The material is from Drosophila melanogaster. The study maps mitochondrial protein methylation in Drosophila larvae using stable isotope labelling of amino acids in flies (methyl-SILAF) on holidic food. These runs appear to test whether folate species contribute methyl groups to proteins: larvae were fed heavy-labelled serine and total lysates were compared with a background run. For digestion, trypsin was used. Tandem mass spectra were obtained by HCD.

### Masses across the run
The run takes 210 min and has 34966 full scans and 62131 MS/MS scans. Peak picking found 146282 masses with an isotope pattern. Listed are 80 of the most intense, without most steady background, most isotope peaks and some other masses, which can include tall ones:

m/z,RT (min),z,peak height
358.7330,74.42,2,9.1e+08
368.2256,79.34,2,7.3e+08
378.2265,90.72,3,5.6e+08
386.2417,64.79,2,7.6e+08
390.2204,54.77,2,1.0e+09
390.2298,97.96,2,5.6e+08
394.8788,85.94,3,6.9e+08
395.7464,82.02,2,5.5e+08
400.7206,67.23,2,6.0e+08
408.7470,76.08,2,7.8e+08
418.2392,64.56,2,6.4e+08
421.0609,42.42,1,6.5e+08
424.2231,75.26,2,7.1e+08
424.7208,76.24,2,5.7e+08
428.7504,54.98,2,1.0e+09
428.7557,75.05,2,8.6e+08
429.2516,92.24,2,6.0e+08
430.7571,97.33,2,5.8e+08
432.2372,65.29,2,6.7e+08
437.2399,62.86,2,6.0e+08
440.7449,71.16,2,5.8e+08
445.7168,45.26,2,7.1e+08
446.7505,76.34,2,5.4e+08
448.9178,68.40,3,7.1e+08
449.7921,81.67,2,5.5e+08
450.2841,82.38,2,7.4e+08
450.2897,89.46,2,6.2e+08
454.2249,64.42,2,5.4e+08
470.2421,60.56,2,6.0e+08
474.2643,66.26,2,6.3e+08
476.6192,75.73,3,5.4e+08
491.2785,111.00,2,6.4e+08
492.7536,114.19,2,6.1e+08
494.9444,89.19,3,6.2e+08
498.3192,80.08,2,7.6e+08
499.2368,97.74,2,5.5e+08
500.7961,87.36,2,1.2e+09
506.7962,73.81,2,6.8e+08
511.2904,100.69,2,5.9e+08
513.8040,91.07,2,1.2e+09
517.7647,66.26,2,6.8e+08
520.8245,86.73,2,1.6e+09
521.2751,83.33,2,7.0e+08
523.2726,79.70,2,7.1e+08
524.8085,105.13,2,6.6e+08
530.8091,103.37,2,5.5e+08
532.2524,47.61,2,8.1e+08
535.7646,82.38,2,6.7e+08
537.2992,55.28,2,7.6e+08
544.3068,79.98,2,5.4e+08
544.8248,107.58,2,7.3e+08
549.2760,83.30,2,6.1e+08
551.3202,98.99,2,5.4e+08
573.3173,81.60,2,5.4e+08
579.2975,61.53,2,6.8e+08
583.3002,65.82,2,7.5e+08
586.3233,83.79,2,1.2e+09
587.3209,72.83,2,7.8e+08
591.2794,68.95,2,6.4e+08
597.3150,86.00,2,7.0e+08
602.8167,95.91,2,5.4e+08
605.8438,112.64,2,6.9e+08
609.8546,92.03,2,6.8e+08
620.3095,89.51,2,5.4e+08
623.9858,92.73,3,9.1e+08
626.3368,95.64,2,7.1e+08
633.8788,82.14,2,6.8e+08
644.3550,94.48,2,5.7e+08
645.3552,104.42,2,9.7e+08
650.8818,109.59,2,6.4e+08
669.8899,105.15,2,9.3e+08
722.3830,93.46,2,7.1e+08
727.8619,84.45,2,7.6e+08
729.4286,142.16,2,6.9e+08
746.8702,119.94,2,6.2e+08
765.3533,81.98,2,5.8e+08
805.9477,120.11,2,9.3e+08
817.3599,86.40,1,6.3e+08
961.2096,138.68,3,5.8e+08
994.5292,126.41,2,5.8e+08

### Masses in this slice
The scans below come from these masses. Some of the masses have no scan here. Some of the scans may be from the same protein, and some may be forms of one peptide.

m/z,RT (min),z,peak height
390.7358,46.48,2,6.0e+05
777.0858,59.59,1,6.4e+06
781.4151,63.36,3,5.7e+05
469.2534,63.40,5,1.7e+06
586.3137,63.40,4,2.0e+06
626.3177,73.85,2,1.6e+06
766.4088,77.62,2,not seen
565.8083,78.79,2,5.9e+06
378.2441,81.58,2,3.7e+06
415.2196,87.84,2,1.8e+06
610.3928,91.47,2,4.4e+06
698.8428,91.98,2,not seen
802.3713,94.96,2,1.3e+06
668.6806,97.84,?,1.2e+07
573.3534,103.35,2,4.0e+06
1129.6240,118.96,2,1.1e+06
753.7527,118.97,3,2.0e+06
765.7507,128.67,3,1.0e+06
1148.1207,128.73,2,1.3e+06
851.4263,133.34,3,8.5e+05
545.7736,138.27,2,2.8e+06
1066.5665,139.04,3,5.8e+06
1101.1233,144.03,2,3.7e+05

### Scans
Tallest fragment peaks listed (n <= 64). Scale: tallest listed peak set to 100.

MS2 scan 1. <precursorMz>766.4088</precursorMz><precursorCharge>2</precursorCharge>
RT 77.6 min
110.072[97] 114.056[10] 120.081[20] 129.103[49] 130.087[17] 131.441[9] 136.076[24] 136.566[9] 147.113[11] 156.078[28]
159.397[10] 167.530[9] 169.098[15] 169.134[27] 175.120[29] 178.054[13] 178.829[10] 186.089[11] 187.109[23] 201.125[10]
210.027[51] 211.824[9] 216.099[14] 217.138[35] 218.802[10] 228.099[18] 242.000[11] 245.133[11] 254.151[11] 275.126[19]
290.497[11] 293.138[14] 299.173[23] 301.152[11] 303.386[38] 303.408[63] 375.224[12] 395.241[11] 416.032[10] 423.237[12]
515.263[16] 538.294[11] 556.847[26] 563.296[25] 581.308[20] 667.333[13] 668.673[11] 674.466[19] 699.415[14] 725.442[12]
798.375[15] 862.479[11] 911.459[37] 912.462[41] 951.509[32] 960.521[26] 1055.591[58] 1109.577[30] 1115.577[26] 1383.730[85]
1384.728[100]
Top candidate: SVVHSAPLAYTLHH - fairly confident, 90%
From: GEO07733p1 (BcDNA:RE40431, Q9VV30)
Assigned peaks:
imm. H 110.07
imm. Y 136.08
y1+ 156.08
b2-H2O+ 169.10
b2+ 187.11
y2-H2O+ 275.13
y2+ 293.14
a4+ 395.24
b4+ 423.24
int YTLH 515.26
b6-H2O+ 563.30
b6+ 581.31
b9+ 862.48
y8+ 951.51
y10+ 1109.58

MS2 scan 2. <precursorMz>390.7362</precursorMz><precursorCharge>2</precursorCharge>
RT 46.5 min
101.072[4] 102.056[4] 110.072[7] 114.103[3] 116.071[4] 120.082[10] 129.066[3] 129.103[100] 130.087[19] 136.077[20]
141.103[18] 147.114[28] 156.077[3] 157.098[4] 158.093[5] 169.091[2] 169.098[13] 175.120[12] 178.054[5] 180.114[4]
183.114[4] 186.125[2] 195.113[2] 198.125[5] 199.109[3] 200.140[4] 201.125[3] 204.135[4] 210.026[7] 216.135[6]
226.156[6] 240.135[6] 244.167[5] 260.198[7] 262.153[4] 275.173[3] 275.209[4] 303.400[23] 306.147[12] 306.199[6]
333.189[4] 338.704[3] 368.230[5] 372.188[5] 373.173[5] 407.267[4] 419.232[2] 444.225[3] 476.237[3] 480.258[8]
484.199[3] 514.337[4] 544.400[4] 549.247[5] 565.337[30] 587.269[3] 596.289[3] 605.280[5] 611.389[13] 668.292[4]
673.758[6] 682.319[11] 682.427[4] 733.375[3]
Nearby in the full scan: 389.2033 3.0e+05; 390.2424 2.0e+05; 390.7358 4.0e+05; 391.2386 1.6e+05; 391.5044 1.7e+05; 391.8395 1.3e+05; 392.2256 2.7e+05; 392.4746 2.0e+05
Top candidate: SKSAFIK - tentative, 40% / something else - tentative, 60%
From: Mitochondrial translation initiation factor 3, isoform C (mIF3, A0A384ZD34), if the peptide is right
Assigned peaks:
imm. F 120.08
y1-H2O+ 129.10
y1-NH3+ 130.09
y1+ 147.11
b2-H2O+ 198.13
b2-NH3+ 199.11
b2+ 216.14
y2+ 260.20
a3+ 275.17
int SAF 306.15
y6-NH3++ 338.70
y3+ 407.27
int SAFI 419.23
y5+ 565.34

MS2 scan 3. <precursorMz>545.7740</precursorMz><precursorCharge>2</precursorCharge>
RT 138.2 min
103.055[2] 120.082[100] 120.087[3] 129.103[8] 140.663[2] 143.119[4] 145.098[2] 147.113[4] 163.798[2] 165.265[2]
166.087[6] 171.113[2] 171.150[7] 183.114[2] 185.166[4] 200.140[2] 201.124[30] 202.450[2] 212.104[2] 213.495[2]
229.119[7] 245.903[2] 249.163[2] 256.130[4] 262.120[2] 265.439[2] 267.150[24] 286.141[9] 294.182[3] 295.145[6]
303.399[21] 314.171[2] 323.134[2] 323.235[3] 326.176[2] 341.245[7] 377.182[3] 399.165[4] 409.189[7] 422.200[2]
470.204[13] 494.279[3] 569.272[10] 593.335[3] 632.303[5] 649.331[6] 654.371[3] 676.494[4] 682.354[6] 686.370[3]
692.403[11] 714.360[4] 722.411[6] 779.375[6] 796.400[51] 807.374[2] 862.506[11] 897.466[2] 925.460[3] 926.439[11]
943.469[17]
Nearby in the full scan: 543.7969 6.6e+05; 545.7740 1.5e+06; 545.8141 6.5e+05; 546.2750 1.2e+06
Top candidate: not identified

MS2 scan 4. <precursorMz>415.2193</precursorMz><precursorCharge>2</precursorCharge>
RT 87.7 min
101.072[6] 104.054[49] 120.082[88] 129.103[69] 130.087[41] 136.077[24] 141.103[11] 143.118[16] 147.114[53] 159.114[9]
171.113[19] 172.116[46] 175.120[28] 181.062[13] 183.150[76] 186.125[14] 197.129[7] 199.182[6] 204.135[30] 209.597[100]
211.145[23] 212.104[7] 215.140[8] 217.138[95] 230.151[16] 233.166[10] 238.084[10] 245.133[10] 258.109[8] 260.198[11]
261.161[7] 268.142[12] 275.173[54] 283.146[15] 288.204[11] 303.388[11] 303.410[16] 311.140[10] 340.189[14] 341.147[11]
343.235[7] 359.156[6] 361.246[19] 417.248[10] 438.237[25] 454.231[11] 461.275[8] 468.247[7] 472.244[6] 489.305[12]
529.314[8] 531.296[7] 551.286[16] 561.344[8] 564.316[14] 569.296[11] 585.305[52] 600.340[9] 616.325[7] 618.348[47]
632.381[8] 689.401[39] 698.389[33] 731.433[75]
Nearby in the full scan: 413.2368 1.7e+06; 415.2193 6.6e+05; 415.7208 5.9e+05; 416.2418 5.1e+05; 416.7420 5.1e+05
Top candidate: MLFYAGK - confident, 99%
From: Ribosome-releasing factor 2, mitochondrial (mRRF2, Q9VCX4)
Assigned peaks:
imm. M 104.05
imm. F 120.08
y1-H2O+ 129.10
y1-NH3+ 130.09
imm. Y 136.08
y1+ 147.11
y2-H2O+ 186.13
y2+ 204.14
a2+ 217.14
b2+ 245.13
y3+ 275.17
y4+ 438.24
y5+ 585.31
y6+ 698.39

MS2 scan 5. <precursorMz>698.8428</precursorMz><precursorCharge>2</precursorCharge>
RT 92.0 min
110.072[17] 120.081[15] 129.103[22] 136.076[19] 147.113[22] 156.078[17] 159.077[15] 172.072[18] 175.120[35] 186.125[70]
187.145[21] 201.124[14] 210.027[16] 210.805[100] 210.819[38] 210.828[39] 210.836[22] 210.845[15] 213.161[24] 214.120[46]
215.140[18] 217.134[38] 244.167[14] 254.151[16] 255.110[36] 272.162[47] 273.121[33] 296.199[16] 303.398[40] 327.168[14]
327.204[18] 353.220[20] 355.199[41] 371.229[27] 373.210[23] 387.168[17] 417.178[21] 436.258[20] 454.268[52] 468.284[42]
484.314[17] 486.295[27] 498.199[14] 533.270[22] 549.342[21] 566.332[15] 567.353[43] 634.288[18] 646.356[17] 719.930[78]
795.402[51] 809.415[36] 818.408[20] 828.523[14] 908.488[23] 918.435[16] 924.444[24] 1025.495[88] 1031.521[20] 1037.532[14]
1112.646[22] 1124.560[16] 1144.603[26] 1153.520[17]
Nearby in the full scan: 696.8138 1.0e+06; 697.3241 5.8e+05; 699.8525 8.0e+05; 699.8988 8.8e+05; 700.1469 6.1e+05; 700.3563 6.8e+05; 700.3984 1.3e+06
Top candidate: GNTVTDYLTQER - confident, 99%
From: Ribosome-releasing factor 2, mitochondrial (mRRF2, Q9VCX4)
Assigned peaks:
imm. Y 136.08
b2+ 172.07
y1+ 175.12
b3-H2O+ 255.11
b3+ 273.12
y4+ 533.27
y5+ 646.36
y6+ 809.42
y7+ 924.44
y8+ 1025.50
y9+ 1124.56

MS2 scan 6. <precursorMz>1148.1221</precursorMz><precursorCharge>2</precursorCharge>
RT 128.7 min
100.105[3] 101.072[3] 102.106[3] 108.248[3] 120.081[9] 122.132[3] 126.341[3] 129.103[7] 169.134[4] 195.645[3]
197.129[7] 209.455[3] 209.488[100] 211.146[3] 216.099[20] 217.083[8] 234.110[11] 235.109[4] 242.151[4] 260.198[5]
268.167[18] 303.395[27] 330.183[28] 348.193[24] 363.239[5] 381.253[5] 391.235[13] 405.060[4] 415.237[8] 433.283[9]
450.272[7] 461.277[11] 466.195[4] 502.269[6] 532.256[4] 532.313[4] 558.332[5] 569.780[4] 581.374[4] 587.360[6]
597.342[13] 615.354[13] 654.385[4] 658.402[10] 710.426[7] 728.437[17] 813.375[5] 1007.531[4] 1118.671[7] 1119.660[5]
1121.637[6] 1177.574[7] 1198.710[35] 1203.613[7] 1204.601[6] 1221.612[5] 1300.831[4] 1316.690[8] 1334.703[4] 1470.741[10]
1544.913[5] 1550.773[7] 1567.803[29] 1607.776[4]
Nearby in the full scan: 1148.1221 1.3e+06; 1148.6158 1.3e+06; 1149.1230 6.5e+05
Top candidate: FSIIPVAPPPVPASTATSNTIQS - fairly confident, 90%
From: Mitochondrial translation initiation factor 3, isoform C (mIF3, A0A384ZD34)
Assigned peaks:
imm. Q 101.07
imm. F 120.08
y2-H2O+ 216.10
y2-NH3+ 217.08
y2+ 234.11
b2+ 235.11
int PVA 268.17
b3-H2O+ 330.18
b3+ 348.19
int IPVA 381.25
int PPPV 391.24
a4+ 433.28
b4+ 461.28
b5+ 558.33
b7-H2O+ 710.43
b7+ 728.44
b11+ 1118.67
y12+ 1177.57
y15+ 1470.74
y16-NH3+ 1550.77
y16+ 1567.80

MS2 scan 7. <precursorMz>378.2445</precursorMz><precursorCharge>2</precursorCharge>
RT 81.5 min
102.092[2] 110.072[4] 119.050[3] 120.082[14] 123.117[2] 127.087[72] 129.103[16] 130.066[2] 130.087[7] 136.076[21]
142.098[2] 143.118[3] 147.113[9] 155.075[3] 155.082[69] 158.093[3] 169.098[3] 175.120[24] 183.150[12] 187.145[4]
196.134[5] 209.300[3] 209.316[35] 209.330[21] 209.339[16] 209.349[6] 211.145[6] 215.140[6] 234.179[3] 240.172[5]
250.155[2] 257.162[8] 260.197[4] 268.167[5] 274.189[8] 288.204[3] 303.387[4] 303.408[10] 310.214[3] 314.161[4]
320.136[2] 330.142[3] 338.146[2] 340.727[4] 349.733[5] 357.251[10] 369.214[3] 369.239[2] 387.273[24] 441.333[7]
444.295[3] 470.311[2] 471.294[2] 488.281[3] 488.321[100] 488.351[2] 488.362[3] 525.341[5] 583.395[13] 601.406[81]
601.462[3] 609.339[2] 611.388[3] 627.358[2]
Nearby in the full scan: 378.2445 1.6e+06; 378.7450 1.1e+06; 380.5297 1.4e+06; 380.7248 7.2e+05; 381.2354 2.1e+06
Top candidate: GPLTLVR - confident, 99%
From: Ribosome-releasing factor 2, mitochondrial (mRRF2, Q9VCX4)
Assigned peaks:
a2+ 127.09
b2+ 155.08
y1-NH3+ 158.09
y1+ 175.12
int PL-CO 183.15
int LT-CO 187.15
int PL 211.15
int LT 215.14
a3+ 240.17
b3-H2O+ 250.16
y2-NH3+ 257.16
b3+ 268.17
y2+ 274.19
y6-H2O++ 340.73
y6++ 349.73
b4+ 369.21
precursor-H2O++ 369.24
y3+ 387.27
y4-H2O+ 470.31
y4-NH3+ 471.29
y4+ 488.32
y5-H2O+ 583.40
y5+ 601.41

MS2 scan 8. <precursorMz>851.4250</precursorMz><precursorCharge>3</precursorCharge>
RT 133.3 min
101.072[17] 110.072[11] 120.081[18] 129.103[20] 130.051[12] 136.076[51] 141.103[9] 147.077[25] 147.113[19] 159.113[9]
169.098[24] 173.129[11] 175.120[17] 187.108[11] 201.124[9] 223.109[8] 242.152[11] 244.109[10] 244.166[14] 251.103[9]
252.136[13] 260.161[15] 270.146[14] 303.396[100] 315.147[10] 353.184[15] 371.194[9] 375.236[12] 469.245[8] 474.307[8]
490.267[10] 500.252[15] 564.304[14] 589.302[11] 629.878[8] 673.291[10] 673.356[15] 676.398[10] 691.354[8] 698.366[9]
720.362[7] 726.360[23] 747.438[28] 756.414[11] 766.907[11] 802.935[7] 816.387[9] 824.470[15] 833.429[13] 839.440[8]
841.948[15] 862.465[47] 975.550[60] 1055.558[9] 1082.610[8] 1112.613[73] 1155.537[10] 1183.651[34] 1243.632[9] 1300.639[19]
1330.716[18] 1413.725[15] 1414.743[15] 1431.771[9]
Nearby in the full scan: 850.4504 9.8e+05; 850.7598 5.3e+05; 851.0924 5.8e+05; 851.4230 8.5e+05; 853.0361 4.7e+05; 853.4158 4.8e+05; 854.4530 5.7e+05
Top candidate: VSYDSVTGQ[Deamidated]TVLGGMGELHMDIIK selected as M+1 - leaning, 65% / VSYDSVTGQTVLGGMGELHMDIIK selected as M+2 - doubtful, 25%
Deamidation and a 13C precursor both add about 1 Da.
From: Ribosome-releasing factor 2, mitochondrial (mRRF2, Q9VCX4)
Assigned peaks for the first candidate:
imm. H 110.07
y1-H2O+ 129.10
imm. Y 136.08
y1+ 147.11
a2+ 159.11
b2-H2O+ 169.10
b2+ 187.11
y13-H2O++ 698.37
y6+ 756.41
y9+ 1055.56
y11+ 1243.63
y12+ 1300.64
y13+ 1413.73

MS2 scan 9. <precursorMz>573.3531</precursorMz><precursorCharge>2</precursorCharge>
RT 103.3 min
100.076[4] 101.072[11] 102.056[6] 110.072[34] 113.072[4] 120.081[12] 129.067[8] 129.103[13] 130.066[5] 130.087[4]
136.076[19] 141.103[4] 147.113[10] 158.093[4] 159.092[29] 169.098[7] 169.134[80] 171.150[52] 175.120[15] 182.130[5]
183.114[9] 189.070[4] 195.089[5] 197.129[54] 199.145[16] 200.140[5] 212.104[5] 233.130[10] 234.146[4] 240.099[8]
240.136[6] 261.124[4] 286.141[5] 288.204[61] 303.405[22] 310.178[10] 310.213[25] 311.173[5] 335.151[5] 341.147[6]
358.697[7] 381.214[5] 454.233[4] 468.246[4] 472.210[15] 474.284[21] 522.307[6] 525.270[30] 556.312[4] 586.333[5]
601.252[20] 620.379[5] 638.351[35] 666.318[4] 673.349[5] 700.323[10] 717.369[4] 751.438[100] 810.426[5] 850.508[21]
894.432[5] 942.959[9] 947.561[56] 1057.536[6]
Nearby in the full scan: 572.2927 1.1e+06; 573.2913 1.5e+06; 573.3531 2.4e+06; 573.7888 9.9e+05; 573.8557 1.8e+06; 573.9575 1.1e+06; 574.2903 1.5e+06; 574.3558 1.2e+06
Top candidate: VVPVLLGSAYK - confident, 99%
From: Ribosome-releasing factor 2, mitochondrial (mRRF2, Q9VCX4)
Assigned peaks:
y1-H2O+ 129.10
y1-NH3+ 130.09
imm. Y 136.08
y1+ 147.11
a2+ 171.15
b2+ 199.15
y2+ 310.18
int PVL 310.21
y3+ 381.21
y4+ 468.25
y9++ 474.28
y5+ 525.27
y6+ 638.35
y7+ 751.44
y8+ 850.51
y9+ 947.56

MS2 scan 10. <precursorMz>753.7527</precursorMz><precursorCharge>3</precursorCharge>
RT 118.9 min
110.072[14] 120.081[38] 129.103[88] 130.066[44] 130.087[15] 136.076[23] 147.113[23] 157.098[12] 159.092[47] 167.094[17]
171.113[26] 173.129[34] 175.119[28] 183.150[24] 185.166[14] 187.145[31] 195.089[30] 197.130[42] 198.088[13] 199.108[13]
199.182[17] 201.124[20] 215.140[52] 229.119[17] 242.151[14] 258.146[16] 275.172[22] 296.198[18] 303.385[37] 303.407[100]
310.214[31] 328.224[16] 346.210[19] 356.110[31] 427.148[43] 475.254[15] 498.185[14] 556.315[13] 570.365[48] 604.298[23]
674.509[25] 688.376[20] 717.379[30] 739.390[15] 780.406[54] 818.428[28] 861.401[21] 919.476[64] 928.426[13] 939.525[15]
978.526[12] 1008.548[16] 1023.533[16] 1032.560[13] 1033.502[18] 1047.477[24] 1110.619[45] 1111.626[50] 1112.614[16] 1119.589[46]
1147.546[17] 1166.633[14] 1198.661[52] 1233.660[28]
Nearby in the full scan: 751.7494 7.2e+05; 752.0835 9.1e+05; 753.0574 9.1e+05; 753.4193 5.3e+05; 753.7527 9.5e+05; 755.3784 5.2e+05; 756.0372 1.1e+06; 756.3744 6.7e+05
Top candidate: ITLIQQNQSISITTLEEAQK selected as M+1 - confident, 99%
From: Mitochondrial translation initiation factor 3, isoform C (mIF3, A0A384ZD34)
Assigned peaks:
y1-H2O+ 129.10
y1-NH3+ 130.09
y1+ 147.11
a2+ 187.15
b2-H2O+ 197.13
b2+ 215.14
y2-NH3+ 258.15
y2+ 275.17
b3-H2O+ 310.21
b3+ 328.22
y3+ 346.21
y4+ 475.25
y5+ 604.30
y6+ 717.38
y7+ 818.43
y8+ 919.48
b8+ 939.53
b9-H2O+ 1008.55
y9+ 1032.56
y10+ 1119.59

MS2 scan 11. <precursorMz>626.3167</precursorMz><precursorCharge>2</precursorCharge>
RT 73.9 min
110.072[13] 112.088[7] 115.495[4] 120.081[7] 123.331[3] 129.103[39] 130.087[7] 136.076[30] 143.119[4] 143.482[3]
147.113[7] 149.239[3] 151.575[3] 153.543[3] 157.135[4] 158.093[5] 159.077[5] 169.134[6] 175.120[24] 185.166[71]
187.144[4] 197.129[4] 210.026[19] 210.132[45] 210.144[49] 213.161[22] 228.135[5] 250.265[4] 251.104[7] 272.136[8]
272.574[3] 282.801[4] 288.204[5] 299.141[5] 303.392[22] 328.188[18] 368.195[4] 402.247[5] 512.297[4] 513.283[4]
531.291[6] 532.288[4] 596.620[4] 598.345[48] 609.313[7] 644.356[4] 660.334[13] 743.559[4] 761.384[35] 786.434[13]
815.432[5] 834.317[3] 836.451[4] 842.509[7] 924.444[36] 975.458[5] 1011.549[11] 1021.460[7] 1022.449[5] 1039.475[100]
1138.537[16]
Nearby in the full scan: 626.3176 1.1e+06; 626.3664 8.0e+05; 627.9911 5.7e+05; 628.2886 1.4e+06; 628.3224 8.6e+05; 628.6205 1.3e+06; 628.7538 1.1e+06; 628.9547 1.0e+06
Top candidate: IVDYTEENIR - confident, 99%
From: E3 ubiquitin-protein ligase MARCHF5 (March5, Q961R6)
Assigned peaks:
imm. R-NH3 112.09
imm. Y 136.08
y1-NH3+ 158.09
y1+ 175.12
a2+ 185.17
b2+ 213.16
int NI 228.14
y2+ 288.20
b3+ 328.19
y3+ 402.25
y4-H2O+ 513.28
y4+ 531.29
y5+ 660.33
y6+ 761.38
y7+ 924.44
y8-H2O+ 1021.46
y8-NH3+ 1022.45
y8+ 1039.48
y9+ 1138.54

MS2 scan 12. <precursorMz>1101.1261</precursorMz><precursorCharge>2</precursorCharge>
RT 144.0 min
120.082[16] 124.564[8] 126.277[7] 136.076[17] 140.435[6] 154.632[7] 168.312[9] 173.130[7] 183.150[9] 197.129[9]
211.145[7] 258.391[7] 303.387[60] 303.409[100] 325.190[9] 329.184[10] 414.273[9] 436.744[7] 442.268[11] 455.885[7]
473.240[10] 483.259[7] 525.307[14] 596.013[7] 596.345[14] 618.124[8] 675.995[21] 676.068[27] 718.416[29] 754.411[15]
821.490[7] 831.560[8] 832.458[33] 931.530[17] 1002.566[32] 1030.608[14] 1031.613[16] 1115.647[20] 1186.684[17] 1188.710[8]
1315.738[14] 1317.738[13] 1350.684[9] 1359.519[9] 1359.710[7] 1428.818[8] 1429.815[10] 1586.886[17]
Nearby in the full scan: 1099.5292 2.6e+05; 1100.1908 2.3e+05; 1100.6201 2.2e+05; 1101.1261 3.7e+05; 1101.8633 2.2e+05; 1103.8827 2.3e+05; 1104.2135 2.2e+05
Top candidate: LPEQRPVPPAERRDAVITR selected as M+1 - tentative, 60% / PIRSIPKPPSAGAPTTPTTRR - doubtful, 5% / something else - doubtful, 35%
The evidence is split between these peptides.
From: E3 ubiquitin-protein ligase MARCHF5 (March5, Q961R6), if the peptide is right
Assigned peaks for the first candidate:
a2+ 183.15
b2+ 211.15
y9+ 1115.65
y10+ 1186.68

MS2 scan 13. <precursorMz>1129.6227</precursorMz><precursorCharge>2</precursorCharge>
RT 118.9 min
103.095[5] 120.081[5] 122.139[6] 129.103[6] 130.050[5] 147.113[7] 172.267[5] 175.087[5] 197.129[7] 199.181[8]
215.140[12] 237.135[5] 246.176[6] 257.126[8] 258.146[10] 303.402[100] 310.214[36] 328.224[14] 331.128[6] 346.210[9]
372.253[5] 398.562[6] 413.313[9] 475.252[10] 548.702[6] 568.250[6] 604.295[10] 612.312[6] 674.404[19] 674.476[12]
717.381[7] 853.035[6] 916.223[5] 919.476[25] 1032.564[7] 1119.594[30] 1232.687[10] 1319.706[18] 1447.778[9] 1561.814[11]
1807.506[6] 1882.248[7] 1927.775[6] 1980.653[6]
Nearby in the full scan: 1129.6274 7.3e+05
Top candidate: ITLIQQNQSISITTLEEAQK - confident, 99%
From: Mitochondrial translation initiation factor 3, isoform C (mIF3, A0A384ZD34)
Assigned peaks:
y1-H2O+ 129.10
y1+ 147.11
b2-H2O+ 197.13
b2+ 215.14
int QQ 257.13
y2-NH3+ 258.15
b3-H2O+ 310.21
b3+ 328.22
y3+ 346.21
y4+ 475.25
y5+ 604.30
y6+ 717.38
y8+ 919.48
y9+ 1032.56
y10+ 1119.59
y11+ 1232.69
y12+ 1319.71
y13+ 1447.78
y14+ 1561.81

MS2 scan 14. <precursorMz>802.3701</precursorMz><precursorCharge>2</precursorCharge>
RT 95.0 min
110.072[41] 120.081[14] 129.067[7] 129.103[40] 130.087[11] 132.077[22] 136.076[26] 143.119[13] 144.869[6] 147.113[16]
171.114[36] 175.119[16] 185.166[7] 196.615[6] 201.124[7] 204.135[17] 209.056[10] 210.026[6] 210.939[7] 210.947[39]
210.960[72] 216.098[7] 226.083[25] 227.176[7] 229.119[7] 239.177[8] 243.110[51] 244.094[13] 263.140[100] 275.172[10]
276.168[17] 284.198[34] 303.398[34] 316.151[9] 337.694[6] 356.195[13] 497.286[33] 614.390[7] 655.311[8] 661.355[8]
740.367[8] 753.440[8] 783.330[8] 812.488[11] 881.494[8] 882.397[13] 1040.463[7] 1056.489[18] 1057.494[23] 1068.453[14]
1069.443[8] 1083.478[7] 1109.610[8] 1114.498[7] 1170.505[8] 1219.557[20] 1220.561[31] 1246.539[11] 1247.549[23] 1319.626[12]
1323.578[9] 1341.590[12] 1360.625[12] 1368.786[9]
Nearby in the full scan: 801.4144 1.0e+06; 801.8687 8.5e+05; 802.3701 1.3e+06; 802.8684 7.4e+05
Top candidate: NQIYDC[Carbamidomethyl]FGTEVAGK selected as M+2 - confident, 99%
From: Ribosome-releasing factor 2, mitochondrial (mRRF2, Q9VCX4)
Assigned peaks:
imm. F 120.08
y1-H2O+ 129.10
y1-NH3+ 130.09
imm. Y 136.08
y1+ 147.11
y2+ 204.14
b2-NH3+ 226.08
b2+ 243.11
y3+ 275.17
b3+ 356.20
y7+ 661.36
y10+ 1083.48
y11+ 1246.54
y11+ isotope 1247.55

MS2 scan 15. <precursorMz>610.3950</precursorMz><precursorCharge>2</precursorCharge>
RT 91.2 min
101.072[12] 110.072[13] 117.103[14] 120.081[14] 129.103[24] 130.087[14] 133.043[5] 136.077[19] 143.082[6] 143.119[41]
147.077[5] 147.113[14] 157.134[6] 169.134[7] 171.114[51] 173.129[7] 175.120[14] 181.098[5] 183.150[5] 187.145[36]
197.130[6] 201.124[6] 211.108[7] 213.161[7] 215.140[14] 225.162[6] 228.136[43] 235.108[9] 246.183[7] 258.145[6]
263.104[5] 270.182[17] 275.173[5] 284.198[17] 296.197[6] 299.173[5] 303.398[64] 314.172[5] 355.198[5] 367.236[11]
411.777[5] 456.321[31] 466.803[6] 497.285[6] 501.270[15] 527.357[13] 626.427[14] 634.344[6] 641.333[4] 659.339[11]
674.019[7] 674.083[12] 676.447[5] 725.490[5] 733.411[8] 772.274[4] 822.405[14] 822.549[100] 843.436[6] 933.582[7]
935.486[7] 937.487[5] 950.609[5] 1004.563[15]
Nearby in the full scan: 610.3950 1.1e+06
Top candidate: AVVQPVVAPIVK - confident, 99%
From: GEO07733p1 (BcDNA:RE40431, Q9VV30)
Assigned peaks:
imm. Q 101.07
y1-H2O+ 129.10
y1-NH3+ 130.09
a2+ 143.12
y1+ 147.11
b2+ 171.11
y2+ 246.18
b3+ 270.18
int PVV 296.20
int PVVA 367.24
y8++ 411.78
y4+ 456.32
y5+ 527.36
y6+ 626.43
y7+ 725.49
y8+ 822.55
y9-NH3+ 933.58
y9+ 950.61
Probably co-isolated: GILLYGTPEQK, charge 2, m/z 609.84; its peaks: y2+ 275.17, b3+ 284.20, y4+ 501.27, y6+ 659.34, y7+ 822.41, y8+ 935.49

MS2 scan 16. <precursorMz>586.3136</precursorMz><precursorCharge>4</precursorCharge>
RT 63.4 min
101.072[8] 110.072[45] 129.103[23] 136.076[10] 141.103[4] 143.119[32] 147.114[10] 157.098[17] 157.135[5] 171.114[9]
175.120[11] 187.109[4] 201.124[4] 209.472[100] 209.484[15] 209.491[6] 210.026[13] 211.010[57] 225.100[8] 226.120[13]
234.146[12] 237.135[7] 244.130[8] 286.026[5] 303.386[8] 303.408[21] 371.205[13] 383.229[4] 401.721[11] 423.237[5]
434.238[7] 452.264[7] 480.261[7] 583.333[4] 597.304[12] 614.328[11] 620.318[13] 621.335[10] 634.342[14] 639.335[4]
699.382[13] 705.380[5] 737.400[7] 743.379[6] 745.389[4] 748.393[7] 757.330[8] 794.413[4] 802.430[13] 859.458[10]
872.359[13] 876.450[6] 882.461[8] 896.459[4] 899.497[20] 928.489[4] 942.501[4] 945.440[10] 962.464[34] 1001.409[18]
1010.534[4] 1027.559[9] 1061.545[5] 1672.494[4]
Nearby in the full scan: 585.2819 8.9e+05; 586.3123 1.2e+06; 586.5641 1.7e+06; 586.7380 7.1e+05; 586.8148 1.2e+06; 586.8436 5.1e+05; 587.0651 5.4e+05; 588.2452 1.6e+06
Top candidate: VGSVVHSAPSAVSHQSITQVHSK - confident, 99%
From: GEO07733p1 (BcDNA:RE40431, Q9VV30)
Assigned peaks:
imm. Q 101.07
imm. H 110.07
a2+ 129.10
y1+ 147.11
b2+ 157.10
b3-H2O+ 226.12
y2+ 234.15
b3+ 244.13
y3+ 371.21
int SVVH 423.24
y4-H2O+ 452.26
y6+ 699.38
b8+ 737.40
y22+++ 748.39
y15-H2O++ 794.41
y17++ 882.46
y8+ 899.50
y9-NH3+ 1010.53
y9+ 1027.56

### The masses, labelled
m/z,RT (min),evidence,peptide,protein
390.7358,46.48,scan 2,SKSAFIK (only a guess),"mIF3, if the peptide is right"
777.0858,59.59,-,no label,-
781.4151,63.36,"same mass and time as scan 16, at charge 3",VGSVVHSAPSAVSHQSITQVHSK,GEO07733p1 (Q9VV30)
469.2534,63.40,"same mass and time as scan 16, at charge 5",VGSVVHSAPSAVSHQSITQVHSK,GEO07733p1 (Q9VV30)
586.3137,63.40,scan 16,VGSVVHSAPSAVSHQSITQVHSK,GEO07733p1 (Q9VV30)
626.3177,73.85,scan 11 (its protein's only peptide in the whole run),IVDYTEENIR,March5 (rests on one peptide)
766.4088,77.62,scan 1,SVVHSAPLAYTLHH,GEO07733p1 (Q9VV30)
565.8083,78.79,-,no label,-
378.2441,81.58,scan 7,GPLTLVR,mRRF2
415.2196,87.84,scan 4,MLFYAGK,mRRF2
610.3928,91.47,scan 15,AVVQPVVAPIVK,GEO07733p1 (Q9VV30)
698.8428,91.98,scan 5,GNTVTDYLTQER,mRRF2
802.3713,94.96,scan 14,NQIYDC[Carbamidomethyl]FGTEVAGK selected as M+2,mRRF2
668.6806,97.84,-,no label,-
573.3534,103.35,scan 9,VVPVLLGSAYK,mRRF2
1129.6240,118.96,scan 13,ITLIQQNQSISITTLEEAQK,mIF3
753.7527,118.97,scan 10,ITLIQQNQSISITTLEEAQK selected as M+1,mIF3
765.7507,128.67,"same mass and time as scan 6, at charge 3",FSIIPVAPPPVPASTATSNTIQS,mIF3
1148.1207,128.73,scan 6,FSIIPVAPPPVPASTATSNTIQS,mIF3
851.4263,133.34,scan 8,VSYDSVTGQ[Deamidated]TVLGGMGELHMDIIK selected as M+1 (uncertain),mRRF2
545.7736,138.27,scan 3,no label,-
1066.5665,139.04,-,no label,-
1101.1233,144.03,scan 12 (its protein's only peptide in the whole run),LPEQRPVPPAERRDAVITR selected as M+1 (uncertain),"March5, if the peptide is right (rests on one peptide)"

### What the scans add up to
- Scans 1, 15 and 16: 3 peptides of GEO07733p1 (BcDNA:RE40431, Q9VV30). These scans cover residues 34-68 and 118-131 of its 131 residues.
- Scans 4, 5, 7, 8, 9 and 14: 6 peptides of Ribosome-releasing factor 2, mitochondrial (mRRF2, Q9VCX4). These scans cover residues 53-59, 69-80, 281-291, 313-326, 337-343 and 482-505 of its 740 residues.
- Scans 6, 10 and 13: 2 peptides of Mitochondrial translation initiation factor 3, isoform C (mIF3, A0A384ZD34). These scans cover residues 59-78 and 210-232 of its 341 residues. Scan 2 may belong here too.